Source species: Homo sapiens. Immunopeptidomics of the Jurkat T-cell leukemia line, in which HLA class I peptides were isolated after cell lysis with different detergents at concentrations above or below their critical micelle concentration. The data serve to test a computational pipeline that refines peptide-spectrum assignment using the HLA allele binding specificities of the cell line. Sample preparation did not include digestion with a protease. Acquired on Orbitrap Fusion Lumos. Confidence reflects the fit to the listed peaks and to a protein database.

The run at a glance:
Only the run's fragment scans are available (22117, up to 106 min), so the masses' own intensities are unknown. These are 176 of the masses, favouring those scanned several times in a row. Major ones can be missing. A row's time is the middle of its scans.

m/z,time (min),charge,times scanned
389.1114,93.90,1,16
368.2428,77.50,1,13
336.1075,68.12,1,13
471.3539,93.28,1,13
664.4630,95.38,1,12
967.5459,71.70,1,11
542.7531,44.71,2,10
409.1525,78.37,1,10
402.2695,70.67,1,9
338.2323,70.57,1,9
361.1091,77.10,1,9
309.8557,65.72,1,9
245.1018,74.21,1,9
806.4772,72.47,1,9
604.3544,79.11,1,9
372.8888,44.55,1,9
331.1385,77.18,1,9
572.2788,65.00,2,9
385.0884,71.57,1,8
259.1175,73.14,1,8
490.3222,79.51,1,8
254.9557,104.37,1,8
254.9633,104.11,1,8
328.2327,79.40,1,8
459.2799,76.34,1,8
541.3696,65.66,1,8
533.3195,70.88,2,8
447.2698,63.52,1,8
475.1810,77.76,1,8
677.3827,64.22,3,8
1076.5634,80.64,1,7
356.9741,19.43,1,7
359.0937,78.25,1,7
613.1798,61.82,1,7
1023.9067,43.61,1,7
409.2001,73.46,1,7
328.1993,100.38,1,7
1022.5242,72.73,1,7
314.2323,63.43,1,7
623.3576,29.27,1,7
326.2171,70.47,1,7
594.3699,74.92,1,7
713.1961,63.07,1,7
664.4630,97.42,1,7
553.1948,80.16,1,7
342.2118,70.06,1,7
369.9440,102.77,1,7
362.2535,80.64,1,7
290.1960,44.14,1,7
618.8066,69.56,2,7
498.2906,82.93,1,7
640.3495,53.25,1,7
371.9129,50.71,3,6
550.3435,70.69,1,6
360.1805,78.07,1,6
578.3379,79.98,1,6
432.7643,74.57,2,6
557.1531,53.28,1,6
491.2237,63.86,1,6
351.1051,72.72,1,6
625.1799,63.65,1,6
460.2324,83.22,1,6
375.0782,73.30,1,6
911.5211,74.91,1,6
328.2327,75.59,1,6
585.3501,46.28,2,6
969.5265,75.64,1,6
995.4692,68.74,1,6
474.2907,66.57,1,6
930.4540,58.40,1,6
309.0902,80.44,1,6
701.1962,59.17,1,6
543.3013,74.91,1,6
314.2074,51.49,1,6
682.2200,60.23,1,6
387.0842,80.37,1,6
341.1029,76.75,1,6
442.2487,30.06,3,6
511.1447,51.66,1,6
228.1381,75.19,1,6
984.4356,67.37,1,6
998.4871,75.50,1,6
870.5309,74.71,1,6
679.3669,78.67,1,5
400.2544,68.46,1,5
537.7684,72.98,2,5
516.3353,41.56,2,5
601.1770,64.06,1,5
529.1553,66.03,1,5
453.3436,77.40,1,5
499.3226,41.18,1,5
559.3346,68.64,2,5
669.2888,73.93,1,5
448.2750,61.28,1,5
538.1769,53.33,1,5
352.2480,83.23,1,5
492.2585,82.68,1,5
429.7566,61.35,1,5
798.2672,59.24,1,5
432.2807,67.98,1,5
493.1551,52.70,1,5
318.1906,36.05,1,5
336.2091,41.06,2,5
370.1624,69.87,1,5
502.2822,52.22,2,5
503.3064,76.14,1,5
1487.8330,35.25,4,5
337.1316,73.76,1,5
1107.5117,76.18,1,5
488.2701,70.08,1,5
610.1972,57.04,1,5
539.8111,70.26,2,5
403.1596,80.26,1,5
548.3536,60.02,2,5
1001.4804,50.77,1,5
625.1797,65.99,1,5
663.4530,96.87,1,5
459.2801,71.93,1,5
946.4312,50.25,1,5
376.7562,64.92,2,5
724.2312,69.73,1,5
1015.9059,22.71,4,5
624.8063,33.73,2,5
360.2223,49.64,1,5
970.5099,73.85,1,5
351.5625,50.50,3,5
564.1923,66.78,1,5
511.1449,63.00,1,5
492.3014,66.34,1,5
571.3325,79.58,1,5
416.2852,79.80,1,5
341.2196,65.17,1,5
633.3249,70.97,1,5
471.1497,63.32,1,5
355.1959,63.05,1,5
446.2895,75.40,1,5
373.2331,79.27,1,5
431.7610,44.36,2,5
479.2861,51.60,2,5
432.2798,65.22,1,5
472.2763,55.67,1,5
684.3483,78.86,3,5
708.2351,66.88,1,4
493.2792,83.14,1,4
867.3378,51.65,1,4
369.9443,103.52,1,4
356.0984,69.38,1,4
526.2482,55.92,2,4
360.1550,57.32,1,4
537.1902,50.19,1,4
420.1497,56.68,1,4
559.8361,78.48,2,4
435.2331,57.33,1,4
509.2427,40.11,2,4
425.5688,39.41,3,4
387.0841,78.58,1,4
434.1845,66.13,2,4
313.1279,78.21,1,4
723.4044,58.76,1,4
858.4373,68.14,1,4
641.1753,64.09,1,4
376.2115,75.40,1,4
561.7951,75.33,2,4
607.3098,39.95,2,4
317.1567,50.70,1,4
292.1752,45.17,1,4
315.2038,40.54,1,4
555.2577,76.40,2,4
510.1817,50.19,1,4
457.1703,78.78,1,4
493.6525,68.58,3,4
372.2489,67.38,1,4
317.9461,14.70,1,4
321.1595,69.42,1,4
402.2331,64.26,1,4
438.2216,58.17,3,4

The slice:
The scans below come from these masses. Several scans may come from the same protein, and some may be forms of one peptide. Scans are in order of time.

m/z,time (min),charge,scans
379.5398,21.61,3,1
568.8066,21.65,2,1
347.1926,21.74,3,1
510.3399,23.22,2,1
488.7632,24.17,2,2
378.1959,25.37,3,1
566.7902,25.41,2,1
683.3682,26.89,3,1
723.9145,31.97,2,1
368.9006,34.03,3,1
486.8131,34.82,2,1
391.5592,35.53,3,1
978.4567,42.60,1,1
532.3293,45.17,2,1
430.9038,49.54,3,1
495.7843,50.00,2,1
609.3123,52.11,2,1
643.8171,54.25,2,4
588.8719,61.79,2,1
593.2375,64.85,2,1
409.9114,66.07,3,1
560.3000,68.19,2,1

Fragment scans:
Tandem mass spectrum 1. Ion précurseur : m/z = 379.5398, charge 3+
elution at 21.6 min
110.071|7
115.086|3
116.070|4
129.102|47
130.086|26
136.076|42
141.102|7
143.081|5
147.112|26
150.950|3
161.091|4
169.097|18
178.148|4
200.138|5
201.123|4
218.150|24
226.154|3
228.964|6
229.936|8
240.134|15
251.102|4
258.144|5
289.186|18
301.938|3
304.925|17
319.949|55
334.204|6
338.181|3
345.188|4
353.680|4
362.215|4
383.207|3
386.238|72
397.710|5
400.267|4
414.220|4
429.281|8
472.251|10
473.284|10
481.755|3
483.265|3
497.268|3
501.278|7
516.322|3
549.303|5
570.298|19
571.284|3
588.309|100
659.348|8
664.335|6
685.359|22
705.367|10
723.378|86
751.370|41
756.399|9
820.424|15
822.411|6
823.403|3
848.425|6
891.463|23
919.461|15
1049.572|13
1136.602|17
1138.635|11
Interpreted peaks:
y1 +K	147.112
y2 +A	218.150
y3 +A	289.186
y4 +P	386.238
y5 +Y	549.303
y6 +D	664.335
y9 +TRK	1049.572
b3 +STR	345.188
b4 +K	473.284
b5 +D	588.309
b6 +Y	751.370
b7 +P	848.425
b8 +A	919.461
y1-H2O	129.102
y1-NH3	130.086
y2-H2O	200.138
y2-NH3	201.123
b5-H2O	570.298
b5-NH3	571.284
a2	161.091
a6	723.378
a7	820.424
a8	891.463
precursor	1136.602
int(AA-CO)	115.086
int(PA-CO)	141.102
int(AA)	143.081
int(PA)	169.097
int(PAA)	240.134
int(TRKD)	501.278
Imm-Y	136.076
Sequence: STRKDYPAAK - near certain
Protein: Myc proto-oncogene protein (MYC, P01106)

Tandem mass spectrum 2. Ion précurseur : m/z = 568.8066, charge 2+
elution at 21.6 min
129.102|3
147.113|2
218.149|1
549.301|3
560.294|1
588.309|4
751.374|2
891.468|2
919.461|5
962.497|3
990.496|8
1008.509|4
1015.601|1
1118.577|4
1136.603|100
Same neutral mass as scan 1, at another charge and at about the same time. Recurring here: that scan's b5, b6, b8, y1, y2 and y5.
Interpreted peaks:
y1 +K	147.113
y2 +A	218.149
y5 +YPA	549.301
b5	588.309
b6 +Y	751.374
b8 +PA	919.461
b9 +A	990.496
y1-H2O	129.102
a8	891.468
a9	962.497
precursor-NH3++	560.294
precursor	1136.603
Sequence: STRKDYPAAK - very likely
Protein: Myc proto-oncogene protein (MYC, P01106)

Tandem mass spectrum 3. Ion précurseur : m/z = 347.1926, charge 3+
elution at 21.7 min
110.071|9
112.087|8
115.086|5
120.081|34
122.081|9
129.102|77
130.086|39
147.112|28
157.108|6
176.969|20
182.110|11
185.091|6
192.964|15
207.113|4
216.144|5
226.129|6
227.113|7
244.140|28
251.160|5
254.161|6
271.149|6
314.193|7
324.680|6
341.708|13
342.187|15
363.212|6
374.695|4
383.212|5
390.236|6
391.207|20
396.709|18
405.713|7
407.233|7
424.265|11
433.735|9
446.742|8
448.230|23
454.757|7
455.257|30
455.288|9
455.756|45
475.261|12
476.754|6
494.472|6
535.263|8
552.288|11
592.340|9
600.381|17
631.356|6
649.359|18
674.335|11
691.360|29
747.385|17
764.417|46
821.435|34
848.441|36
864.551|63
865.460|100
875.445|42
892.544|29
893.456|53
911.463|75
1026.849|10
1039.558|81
Interpreted peaks:
y1 +K	147.112
y5	592.340
y6 +G	649.359
b2 +RS	244.140
b3 +F	391.207
b4 +G	448.230
b5 +S	535.263
b6 +R	691.360
b7++ +T	396.709
b8 +T	893.456
y1-H2O	129.102
y1-NH3	130.086
y6-H2O	631.356
b2-H2O	226.129
b2-NH3	227.113
b6-NH3	674.335
b8-H2O	875.445
a2	216.144
a3	363.212
a8	865.460
precursor	1039.558
Imm-R-NH3	112.087
Imm-F	120.081
Sequence: RSFGSRTTK - near certain
Protein: Histone-lysine N-methyltransferase 2A (KMT2A, Q03164)

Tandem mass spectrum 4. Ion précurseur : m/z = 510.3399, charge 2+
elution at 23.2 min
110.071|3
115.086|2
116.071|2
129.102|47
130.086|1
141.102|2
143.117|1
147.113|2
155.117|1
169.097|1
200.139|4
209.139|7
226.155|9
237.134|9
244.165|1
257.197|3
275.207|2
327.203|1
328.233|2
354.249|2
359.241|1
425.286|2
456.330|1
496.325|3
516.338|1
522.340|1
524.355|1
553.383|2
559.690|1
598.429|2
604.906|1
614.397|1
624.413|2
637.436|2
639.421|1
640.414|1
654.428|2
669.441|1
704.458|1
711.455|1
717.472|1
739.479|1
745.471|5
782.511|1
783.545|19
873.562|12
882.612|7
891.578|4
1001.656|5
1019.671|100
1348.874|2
Interpreted peaks:
y1 +K	147.113
y2 +K	275.207
y5 +PLL	598.429
y7 +GK	783.545
y8 +V	882.612
b2 +HV	237.134
b7	745.471
b8 +K	873.562
y1-H2O	129.102
y1-NH3	130.086
y2-H2O	257.197
a2	209.139
a7	717.472
precursor	1019.671
Imm-H	110.071
Sequence: HVGKPLLKK - near certain
Protein: Protein FAM98A (FAM98A, Q8NCA5)

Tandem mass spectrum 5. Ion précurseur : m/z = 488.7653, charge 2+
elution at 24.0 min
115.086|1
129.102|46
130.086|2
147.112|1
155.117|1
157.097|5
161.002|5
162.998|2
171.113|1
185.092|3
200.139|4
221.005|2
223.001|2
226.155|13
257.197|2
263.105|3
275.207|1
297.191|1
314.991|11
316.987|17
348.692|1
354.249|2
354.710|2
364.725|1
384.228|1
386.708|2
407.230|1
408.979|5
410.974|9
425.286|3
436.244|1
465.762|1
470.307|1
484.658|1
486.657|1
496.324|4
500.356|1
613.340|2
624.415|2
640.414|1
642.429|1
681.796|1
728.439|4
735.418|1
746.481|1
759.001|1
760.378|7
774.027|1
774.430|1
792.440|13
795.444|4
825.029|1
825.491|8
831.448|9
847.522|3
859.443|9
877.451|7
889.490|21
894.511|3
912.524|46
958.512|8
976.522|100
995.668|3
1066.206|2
Interpreted peaks:
y6	735.418
y7 +G	792.440
y8 +P	889.490
b2 +SP	185.092
b6	613.340
b7 +M[+15.9949]	760.378
b8 +V	859.443
y7-CH4SO	728.439
y7-H2O	774.430
y8-CH4SO	825.491
y8-H2O++	436.244
b8-CH4SO	795.444
a2	157.097
a8	831.448
precursor	976.522
Sequence: SPGSRKM[+15.9949]VV - very likely
Protein: Nuclear protein AMMECR1 (AMMECR1, Q9Y4X0)

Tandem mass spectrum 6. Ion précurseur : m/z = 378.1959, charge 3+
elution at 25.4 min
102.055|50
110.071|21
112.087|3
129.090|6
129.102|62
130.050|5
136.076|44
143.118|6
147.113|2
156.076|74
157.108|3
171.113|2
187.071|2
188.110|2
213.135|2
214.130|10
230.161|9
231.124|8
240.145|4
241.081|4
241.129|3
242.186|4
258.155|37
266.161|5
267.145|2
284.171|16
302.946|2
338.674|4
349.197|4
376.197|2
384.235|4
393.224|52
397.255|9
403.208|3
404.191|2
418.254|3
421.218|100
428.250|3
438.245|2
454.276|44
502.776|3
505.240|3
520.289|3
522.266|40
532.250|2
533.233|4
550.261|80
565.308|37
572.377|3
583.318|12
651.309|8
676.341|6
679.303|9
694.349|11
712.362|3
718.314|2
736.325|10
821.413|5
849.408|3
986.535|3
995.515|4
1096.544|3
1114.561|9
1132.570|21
Interpreted peaks:
y1 +H	156.076
y2 +K	284.171
y3 +L	397.255
y4 +G	454.276
y5 +E	583.318
y6 +E	712.362
b2 +RT	258.155
b3 +Y	421.218
b4 +E	550.261
b5 +E	679.303
b6 +G	736.325
b7 +L	849.408
y2-H2O	266.161
y2-NH3	267.145
y5-H2O	565.308
y6-H2O	694.349
b2-H2O	240.145
b2-NH3	241.129
b3-H2O	403.208
b3-NH3	404.191
b4-H2O	532.250
b4-NH3	533.233
b6-H2O	718.314
a2	230.161
a3	393.224
a4	522.266
a5	651.309
a7	821.413
precursor	1132.570
int(GL-CO)	143.118
int(GL)	171.113
int(EG)	187.071
int(LK)	242.186
int(EGLK)	428.250
Imm-E	102.055
Imm-H	110.071
Imm-R-NH3	112.087
Imm-Y	136.076
Sequence: RTYEEGLKH - near certain
Protein: Stress-induced-phosphoprotein 1 (STIP1, P31948)

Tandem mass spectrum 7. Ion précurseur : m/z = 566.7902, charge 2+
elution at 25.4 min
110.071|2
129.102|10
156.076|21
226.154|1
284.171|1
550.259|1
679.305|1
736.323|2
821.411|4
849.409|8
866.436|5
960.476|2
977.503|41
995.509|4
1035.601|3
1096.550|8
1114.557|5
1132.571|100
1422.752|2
Same neutral mass as scan 6, at another charge and at about the same time. The peaks in common include that scan's b4, b5, b6, b7, y1 and y2.
Interpreted peaks:
y1 +H	156.076
y2 +K	284.171
b4	550.259
b5 +E	679.305
b6 +G	736.323
b7 +L	849.409
b8 +K	977.503
b8-NH3	960.476
a7	821.411
precursor	1132.571
Imm-H	110.071
Sequence: RTYEEGLKH - near certain
Protein: Stress-induced-phosphoprotein 1 (STIP1, P31948)

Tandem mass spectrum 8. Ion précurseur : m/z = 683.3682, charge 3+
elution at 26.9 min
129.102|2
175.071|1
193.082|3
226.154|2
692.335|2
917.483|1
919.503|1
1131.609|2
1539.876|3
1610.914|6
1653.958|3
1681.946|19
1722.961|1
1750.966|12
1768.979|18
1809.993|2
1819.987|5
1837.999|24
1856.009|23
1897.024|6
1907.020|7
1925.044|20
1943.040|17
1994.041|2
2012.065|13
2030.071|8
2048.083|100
Interpreted peaks:
y2 +SS	193.082
y12	1131.609
b6	692.335
b8 +PK	917.483
b14	1539.876
b15 +A	1610.914
b16 +A	1681.946
b17 +S	1768.979
b18 +S	1856.009
b19 +S	1943.040
y2-H2O	175.071
b17-H2O	1750.966
b18-H2O	1837.999
b18-H2O++	919.503
b19-H2O	1925.044
a16	1653.958
precursor	2048.083
int(PK)	226.154
Sequence: FREGTTPKPKRAAVAASSSS - very likely
Protein: Large ribosomal subunit protein eL37 (RPL37, P61927)

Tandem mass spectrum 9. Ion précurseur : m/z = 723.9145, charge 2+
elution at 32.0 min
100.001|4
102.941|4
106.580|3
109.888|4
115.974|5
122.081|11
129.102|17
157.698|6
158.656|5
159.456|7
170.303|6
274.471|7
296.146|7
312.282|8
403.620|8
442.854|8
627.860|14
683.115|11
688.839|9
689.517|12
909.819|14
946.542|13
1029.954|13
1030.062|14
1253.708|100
Interpreted peaks: no assignments
Sequence: no peptide assigned

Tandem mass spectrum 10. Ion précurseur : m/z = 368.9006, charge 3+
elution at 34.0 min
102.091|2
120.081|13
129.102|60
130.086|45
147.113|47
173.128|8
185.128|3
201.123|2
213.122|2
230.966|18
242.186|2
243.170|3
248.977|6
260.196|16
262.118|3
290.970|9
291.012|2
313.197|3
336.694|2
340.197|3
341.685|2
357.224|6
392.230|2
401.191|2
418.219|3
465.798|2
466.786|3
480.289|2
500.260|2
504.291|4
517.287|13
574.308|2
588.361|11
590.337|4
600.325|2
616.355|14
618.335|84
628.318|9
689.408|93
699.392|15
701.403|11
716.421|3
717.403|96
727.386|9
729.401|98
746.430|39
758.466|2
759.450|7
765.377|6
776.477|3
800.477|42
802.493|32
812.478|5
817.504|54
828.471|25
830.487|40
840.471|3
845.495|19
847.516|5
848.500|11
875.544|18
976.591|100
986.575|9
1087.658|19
Interpreted peaks:
y1 +K	147.113
y2 +L	260.196
y6	776.477
y7 +V	875.544
y8 +T	976.591
b6	746.430
b7 +V	845.495
y1-H2O	129.102
y1-NH3	130.086
y2-H2O	242.186
y2-NH3	243.170
y6-NH3	759.450
y8-NH3++	480.289
b2-NH3	213.122
b6-NH3	729.401
b7-NH3	828.471
a7	817.504
int(TVR)	357.224
int(RFN)	418.219
int(TVRF)	504.291
int(VRFN)	517.287
Imm-F	120.081
Sequence: KTVRFNVLK - near certain
Protein: Small ribosomal subunit protein uS17 (RPS11, P62280)

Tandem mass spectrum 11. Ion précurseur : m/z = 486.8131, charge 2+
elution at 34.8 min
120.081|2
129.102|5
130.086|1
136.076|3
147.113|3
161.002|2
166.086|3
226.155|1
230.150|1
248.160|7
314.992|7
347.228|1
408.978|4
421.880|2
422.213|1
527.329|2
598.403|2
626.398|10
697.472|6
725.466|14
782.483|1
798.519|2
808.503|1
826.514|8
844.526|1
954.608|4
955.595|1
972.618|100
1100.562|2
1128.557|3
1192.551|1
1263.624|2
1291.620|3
Interpreted peaks:
y1 +K	147.113
y2 +T	248.160
y3 +V	347.228
b5	527.329
b6 +V	626.398
b7 +V	725.466
b8 +T	826.514
y1-H2O	129.102
y1-NH3	130.086
y2-H2O	230.150
b8-H2O	808.503
a6	598.403
a7	697.472
a8	798.519
precursor	972.618
Sequence: RILSGVVTK - near certain
Protein: Small ribosomal subunit protein uS17 (RPS11, P62280)

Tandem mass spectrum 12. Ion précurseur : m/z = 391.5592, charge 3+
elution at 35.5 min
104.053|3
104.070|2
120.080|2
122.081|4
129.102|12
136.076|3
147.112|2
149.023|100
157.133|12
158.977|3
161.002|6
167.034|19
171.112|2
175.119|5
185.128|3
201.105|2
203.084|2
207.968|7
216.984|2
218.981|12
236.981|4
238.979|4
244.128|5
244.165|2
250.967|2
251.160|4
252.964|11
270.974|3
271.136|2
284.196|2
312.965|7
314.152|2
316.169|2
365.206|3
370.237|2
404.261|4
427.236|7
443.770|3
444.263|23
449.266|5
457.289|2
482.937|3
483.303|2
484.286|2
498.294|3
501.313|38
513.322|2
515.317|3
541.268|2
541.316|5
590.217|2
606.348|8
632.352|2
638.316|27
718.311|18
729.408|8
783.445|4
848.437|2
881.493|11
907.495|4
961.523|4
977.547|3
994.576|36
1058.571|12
Interpreted peaks:
y1 +R	175.119
y3 +TK	404.261
y4 +P	501.313
y4++	251.160
y5 +M	632.352
y6 +P	729.408
y6++	365.206
b4	444.263
b5 +P	541.316
y4-H2O	483.303
y4-NH3	484.286
b3-NH3	314.152
b4-NH3	427.236
a5	513.322
int(MAL)	316.169
Imm-M	104.053
Sequence: KMALPMPTKR - near certain
Protein: Disco-interacting protein 2 homolog B (DIP2B, Q9P265)

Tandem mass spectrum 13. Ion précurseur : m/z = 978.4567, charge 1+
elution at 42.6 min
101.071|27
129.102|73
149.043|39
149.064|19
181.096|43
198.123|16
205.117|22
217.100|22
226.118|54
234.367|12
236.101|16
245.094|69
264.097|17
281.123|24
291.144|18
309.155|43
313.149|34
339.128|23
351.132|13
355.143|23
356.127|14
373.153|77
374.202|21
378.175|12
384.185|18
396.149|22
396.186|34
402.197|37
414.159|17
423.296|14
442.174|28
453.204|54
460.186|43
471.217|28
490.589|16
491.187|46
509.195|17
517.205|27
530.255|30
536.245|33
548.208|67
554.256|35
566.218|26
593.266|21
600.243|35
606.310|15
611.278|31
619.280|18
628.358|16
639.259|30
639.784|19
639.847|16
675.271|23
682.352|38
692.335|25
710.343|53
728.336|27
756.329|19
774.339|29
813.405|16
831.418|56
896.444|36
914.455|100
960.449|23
Interpreted peaks:
y2 +SV	205.117
y7	606.310
y9 +PQ	831.418
b2 +M[+15.9949]P	245.094
b3 +Q	373.153
b4 +S	460.186
b5 +G	517.205
b7 +TG	675.271
b8 +V	774.339
y9-H2O	813.405
b2-CH4SO	181.096
b3-CH4SO	309.155
b4-CH4SO	396.186
b5-CH4SO	453.204
b6-CH4SO	554.256
b6-H2O	600.243
b7-CH4SO	611.278
b8-CH4SO	710.343
b8-H2O	756.329
a2	217.100
precursor-CH4SO	914.455
precursor-H2O	960.449
int(PQS)	313.149
int(PQSGT)	471.217
Imm-Q	101.071
Sequence: M[+15.9949]PQSGTGVSV - near certain
Protein: 26S proteasome non-ATPase regulatory subunit 14 (PSMD14, O00487)

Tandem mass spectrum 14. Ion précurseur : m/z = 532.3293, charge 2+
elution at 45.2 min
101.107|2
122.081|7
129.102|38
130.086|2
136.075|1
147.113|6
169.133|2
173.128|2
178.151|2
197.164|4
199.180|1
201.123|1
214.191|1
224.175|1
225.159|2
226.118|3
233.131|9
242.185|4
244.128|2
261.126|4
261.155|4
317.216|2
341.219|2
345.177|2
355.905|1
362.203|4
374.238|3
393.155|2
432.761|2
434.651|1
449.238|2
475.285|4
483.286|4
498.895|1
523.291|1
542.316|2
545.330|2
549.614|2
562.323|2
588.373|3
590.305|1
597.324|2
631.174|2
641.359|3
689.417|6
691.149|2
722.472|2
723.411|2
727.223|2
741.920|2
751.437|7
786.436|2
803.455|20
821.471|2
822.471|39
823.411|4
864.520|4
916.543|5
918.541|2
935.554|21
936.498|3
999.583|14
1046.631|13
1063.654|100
Interpreted peaks:
y1 +K	147.113
y2 +N	261.155
y3 +L	374.238
y5 +TL	588.373
y6 +Y	751.437
y7 +A	822.471
y8 +L	935.554
b2 +KL	242.185
y1-H2O	129.102
y1-NH3	130.086
y2-NH3	244.128
y8-NH3	918.541
b2-H2O	224.175
b2-NH3	225.159
a1	101.107
a2	214.191
precursor	1063.654
int(LLN)	341.219
int(LAYT)	449.238
Imm-Y	136.075
Sequence: KLAYTLLNK - near certain
Protein: Disco-interacting protein 2 homolog B (DIP2B, Q9P265) (or a close relative)

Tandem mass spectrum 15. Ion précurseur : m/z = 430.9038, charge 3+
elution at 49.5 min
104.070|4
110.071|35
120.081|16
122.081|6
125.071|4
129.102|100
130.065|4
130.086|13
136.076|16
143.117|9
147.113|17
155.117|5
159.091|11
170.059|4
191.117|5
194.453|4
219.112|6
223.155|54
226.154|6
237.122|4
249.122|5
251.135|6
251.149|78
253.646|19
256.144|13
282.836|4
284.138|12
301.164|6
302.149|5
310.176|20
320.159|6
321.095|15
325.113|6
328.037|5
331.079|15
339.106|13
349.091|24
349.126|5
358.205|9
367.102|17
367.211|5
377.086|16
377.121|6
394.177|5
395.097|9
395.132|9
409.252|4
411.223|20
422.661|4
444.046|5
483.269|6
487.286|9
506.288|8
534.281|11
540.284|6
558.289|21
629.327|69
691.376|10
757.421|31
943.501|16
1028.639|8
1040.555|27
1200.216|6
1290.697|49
Interpreted peaks:
y1 +K	147.113
y2 +Y	310.176
y3 +T	411.223
y4 +F	558.289
y5 +A	629.327
y6 +K	757.421
y7 +W	943.501
y8 +P	1040.555
b2 +HL	251.149
b4 +PW	534.281
b6++ +KA	367.211
y1-H2O	129.102
y1-NH3	130.086
y4-H2O	540.284
b6-H2O++	358.205
a2	223.155
a4	506.288
precursor	1290.697
int(AF-CO)	191.117
int(AF)	219.112
int(FT)	249.122
int(PW-CO)	256.144
int(PW)	284.138
int(AFT-H2O)	302.149
int(AFT)	320.159
int(PWKA)	483.269
Imm-H	110.071
Imm-F	120.081
Imm-Y	136.076
Imm-W	159.091
Sequence: HLPWKAFTYK - near certain
Protein: Lipid scramblase CLPTM1L (CLPTM1L, Q96KA5)

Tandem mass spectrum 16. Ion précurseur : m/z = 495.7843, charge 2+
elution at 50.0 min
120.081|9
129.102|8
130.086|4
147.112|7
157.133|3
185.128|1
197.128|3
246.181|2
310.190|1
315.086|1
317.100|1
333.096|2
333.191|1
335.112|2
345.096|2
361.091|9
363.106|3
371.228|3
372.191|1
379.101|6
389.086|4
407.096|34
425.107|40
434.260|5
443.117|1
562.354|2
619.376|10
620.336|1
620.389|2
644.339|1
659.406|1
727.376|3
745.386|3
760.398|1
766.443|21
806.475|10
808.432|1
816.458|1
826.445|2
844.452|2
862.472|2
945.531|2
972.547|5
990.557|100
Interpreted peaks:
y1 +K	147.112
y2 +V	246.181
y4 +ST	434.260
y5 +K	562.354
y6 +G	619.376
y6++	310.190
y7 +F	766.443
b3 +[-17.0265]-QLF	372.191
b6 +GKS	644.339
b7 +T	745.386
b8 +V	844.452
y1-H2O	129.102
y1-NH3	130.086
b7-H2O	727.376
b8-H2O	826.445
a2	197.128
a8	816.458
precursor	990.557
int(FGK)	333.191
Imm-F	120.081
Sequence: [-17.0265]-QLFGKSTVK - near certain
Protein: Dual specificity protein phosphatase 14 (DUSP14, O95147)

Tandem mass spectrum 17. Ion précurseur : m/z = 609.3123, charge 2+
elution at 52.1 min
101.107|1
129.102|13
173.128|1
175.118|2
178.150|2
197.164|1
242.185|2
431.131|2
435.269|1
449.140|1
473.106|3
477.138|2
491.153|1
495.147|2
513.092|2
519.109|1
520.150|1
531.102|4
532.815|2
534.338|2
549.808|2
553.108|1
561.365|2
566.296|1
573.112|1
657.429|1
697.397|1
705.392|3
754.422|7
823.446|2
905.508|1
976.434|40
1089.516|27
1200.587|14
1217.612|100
Interpreted peaks: no assignments
Sequence: not identified

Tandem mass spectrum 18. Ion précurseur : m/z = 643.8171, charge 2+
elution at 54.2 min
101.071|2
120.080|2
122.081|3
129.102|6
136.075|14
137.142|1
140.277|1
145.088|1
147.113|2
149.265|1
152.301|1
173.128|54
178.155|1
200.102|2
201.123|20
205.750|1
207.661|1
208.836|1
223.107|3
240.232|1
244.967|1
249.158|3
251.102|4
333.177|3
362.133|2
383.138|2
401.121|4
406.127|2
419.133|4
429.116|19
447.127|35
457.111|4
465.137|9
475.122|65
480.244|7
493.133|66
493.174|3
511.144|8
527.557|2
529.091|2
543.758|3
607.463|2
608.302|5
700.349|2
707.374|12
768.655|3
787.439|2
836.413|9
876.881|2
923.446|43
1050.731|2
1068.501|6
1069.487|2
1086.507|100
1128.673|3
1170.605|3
Interpreted peaks:
y1 +K	147.113
y3 +AD	333.177
y4 +F	480.244
y5 +Q	608.302
y6 +V	707.374
y7 +E	836.413
y8 +S	923.446
y9 +Y	1086.507
y9++	543.758
b2 +TV	201.123
y1-H2O	129.102
y9-H2O	1068.501
y9-NH3	1069.487
a2	173.128
int(YS-CO)	223.107
int(YS)	251.102
Imm-Q	101.071
Imm-F	120.080
Imm-Y	136.075
Sequence: TVYSEVQFADK - near certain
Protein: SLAM family member 5 (CD84, Q9UIB8)

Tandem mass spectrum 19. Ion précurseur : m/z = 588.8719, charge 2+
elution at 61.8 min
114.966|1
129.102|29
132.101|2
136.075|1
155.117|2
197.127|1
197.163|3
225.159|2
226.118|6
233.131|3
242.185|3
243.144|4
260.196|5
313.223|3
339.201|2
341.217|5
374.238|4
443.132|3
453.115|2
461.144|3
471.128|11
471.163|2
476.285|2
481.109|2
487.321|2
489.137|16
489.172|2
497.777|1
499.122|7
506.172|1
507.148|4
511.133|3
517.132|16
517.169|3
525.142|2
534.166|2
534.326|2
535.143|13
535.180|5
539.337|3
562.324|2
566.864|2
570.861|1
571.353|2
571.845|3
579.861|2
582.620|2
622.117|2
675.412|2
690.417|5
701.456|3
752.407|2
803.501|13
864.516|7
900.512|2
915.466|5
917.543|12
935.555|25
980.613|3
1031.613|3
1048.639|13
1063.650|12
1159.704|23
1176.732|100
Against scan 14, the neutral mass is about 113.09 Da heavier. Shared peaks include scan 14's b2. Moved by the same mass: scan 14's y1 to 260.196 (y2 here), y2 to 374.238 (y3 here), y3 to 487.321 (y4 here), y5 to 701.456 (y6 here), y6 to 864.516 (y7 here).
Interpreted peaks:
y1 +L	132.101
y2 +K	260.196
y3 +N	374.238
y4 +L	487.321
y6 +TL	701.456
y7 +Y	864.516
y8 +A	935.555
y9 +L	1048.639
b2 +KL	242.185
b3 +A	313.223
b4 +Y	476.285
b6 +TL	690.417
b7 +L	803.501
b8 +N	917.543
y9-NH3	1031.613
b2-NH3	225.159
b8-NH3	900.512
precursor-H2O++	579.861
precursor	1176.732
int(LLN)	341.217
Imm-Y	136.075
Sequence: KLAYTLLNKL - near certain
Protein: Disco-interacting protein 2 homolog B (DIP2B, Q9P265) (or a close relative)

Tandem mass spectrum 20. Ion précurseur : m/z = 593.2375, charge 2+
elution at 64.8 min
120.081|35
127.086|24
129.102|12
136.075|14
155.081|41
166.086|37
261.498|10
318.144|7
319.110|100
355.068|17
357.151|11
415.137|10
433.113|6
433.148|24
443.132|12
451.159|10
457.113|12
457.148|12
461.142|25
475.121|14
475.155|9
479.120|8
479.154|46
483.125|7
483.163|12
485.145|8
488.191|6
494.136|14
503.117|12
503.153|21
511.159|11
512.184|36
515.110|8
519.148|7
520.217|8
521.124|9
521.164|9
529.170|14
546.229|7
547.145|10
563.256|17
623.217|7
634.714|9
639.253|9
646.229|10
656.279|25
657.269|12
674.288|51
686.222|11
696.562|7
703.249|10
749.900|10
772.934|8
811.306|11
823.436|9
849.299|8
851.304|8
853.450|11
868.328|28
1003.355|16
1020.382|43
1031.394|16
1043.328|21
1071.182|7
Interpreted peaks:
y1 +F	166.086
y4 +C[+57.0215]DA	512.184
y7 +MPQ	868.328
y8 +Y	1031.394
b2 +GP	155.081
b3 +Y	318.144
b5 +MP	546.229
b6 +Q	674.288
b9 +C[+57.0215]DA	1020.382
y5-NH3	623.217
y7-NH3	851.304
b6-H2O	656.279
b6-NH3	657.269
b9-NH3	1003.355
a2	127.086
int(YMPQ)	520.217
Imm-F	120.081
Imm-Y	136.075
Sequence: GPYMPQC[+57.0215]DAF - very likely
Protein: Thyroglobulin (TG, P01266)

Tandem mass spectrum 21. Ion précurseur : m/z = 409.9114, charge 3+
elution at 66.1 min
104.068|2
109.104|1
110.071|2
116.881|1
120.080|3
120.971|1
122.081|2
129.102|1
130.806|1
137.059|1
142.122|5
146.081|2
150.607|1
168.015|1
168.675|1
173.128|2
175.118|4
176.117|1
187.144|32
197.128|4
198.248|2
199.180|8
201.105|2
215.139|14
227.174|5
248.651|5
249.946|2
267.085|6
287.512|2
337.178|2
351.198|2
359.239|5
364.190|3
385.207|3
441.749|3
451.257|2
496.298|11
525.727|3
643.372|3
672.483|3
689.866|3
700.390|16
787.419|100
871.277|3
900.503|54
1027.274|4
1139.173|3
Interpreted peaks: no assignments
Sequence: not identified

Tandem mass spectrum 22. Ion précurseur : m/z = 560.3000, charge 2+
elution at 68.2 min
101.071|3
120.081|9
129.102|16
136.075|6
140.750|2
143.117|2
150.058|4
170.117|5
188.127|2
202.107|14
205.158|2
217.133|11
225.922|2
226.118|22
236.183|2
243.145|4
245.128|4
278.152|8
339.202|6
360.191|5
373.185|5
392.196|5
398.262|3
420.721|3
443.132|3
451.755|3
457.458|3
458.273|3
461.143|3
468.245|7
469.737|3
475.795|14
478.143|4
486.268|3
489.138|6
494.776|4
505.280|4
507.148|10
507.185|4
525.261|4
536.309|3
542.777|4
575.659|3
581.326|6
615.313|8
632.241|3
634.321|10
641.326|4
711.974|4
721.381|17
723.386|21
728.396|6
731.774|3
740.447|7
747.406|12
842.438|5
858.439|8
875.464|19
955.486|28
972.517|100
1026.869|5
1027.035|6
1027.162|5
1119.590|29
Interpreted peaks:
y1 +M	150.058
y2 +K	278.152
y3 +N	392.196
y4 +I	505.280
y5 +E	634.321
y6 +I	747.406
y7 +Q	875.464
y8 +P	972.517
b2 +FP	245.128
b3 +Q	373.185
b4 +I	486.268
b5 +E	615.313
b6 +I	728.396
b7 +N	842.438
y7-NH3	858.439
y8-NH3	955.486
a2	217.133
a4	458.273
precursor	1119.590
int(PQ)	226.118
int(NK)	243.145
int(PQI)	339.202
int(PQIE)	468.245
int(PQIEI)	581.326
Imm-Q	101.071
Imm-F	120.081
Sequence: FPQIEINKM - very likely
Protein: DnaJ homolog subfamily C member 11 (DNAJC11, Q9NVH1)

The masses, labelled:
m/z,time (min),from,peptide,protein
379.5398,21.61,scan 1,STRKDYPAAK,MYC
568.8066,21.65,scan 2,STRKDYPAAK,MYC
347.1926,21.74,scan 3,RSFGSRTTK,KMT2A
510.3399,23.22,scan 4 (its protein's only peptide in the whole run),HVGKPLLKK,FAM98A (rests on one peptide)
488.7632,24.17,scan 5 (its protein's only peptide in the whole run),SPGSRKM[+15.9949]VV,AMMECR1 (rests on one peptide)
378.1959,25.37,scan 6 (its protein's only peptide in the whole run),RTYEEGLKH,STIP1 (rests on one peptide)
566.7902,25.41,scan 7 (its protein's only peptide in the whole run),RTYEEGLKH,STIP1 (rests on one peptide)
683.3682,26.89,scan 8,FREGTTPKPKRAAVAASSSS,RPL37
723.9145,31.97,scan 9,unassigned,-
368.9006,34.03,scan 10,KTVRFNVLK,RPS11
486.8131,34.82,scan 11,RILSGVVTK,RPS11
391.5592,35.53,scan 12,KMALPMPTKR,DIP2B
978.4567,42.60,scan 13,M[+15.9949]PQSGTGVSV,PSMD14
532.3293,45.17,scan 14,KLAYTLLNK,DIP2B (or a close relative)
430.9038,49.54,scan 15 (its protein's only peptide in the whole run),HLPWKAFTYK,CLPTM1L (rests on one peptide)
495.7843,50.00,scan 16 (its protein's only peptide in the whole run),[-17.0265]-QLFGKSTVK,DUSP14 (rests on one peptide)
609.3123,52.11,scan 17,unassigned,-
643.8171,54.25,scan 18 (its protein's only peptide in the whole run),TVYSEVQFADK,CD84 (rests on one peptide)
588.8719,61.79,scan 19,KLAYTLLNKL,DIP2B (or a close relative)
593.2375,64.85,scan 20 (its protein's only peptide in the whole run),GPYMPQC[+57.0215]DAF,TG (rests on one peptide)
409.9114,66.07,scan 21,unassigned,-
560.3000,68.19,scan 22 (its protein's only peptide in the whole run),FPQIEINKM,DNAJC11 (rests on one peptide)

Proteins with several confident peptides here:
- Scans 10 and 11: 2 peptides of Small ribosomal subunit protein uS17 (RPS11, P62280). These scans cover residues 71-79 and 136-144 of its 158 residues.
- Scans 12, 14 and 19: 3 peptides of Disco-interacting protein 2 homolog B (DIP2B, Q9P265). These scans cover residues 118-127 and 380-389 of its 1576 residues. 2 of the peptides could also come from a close relative.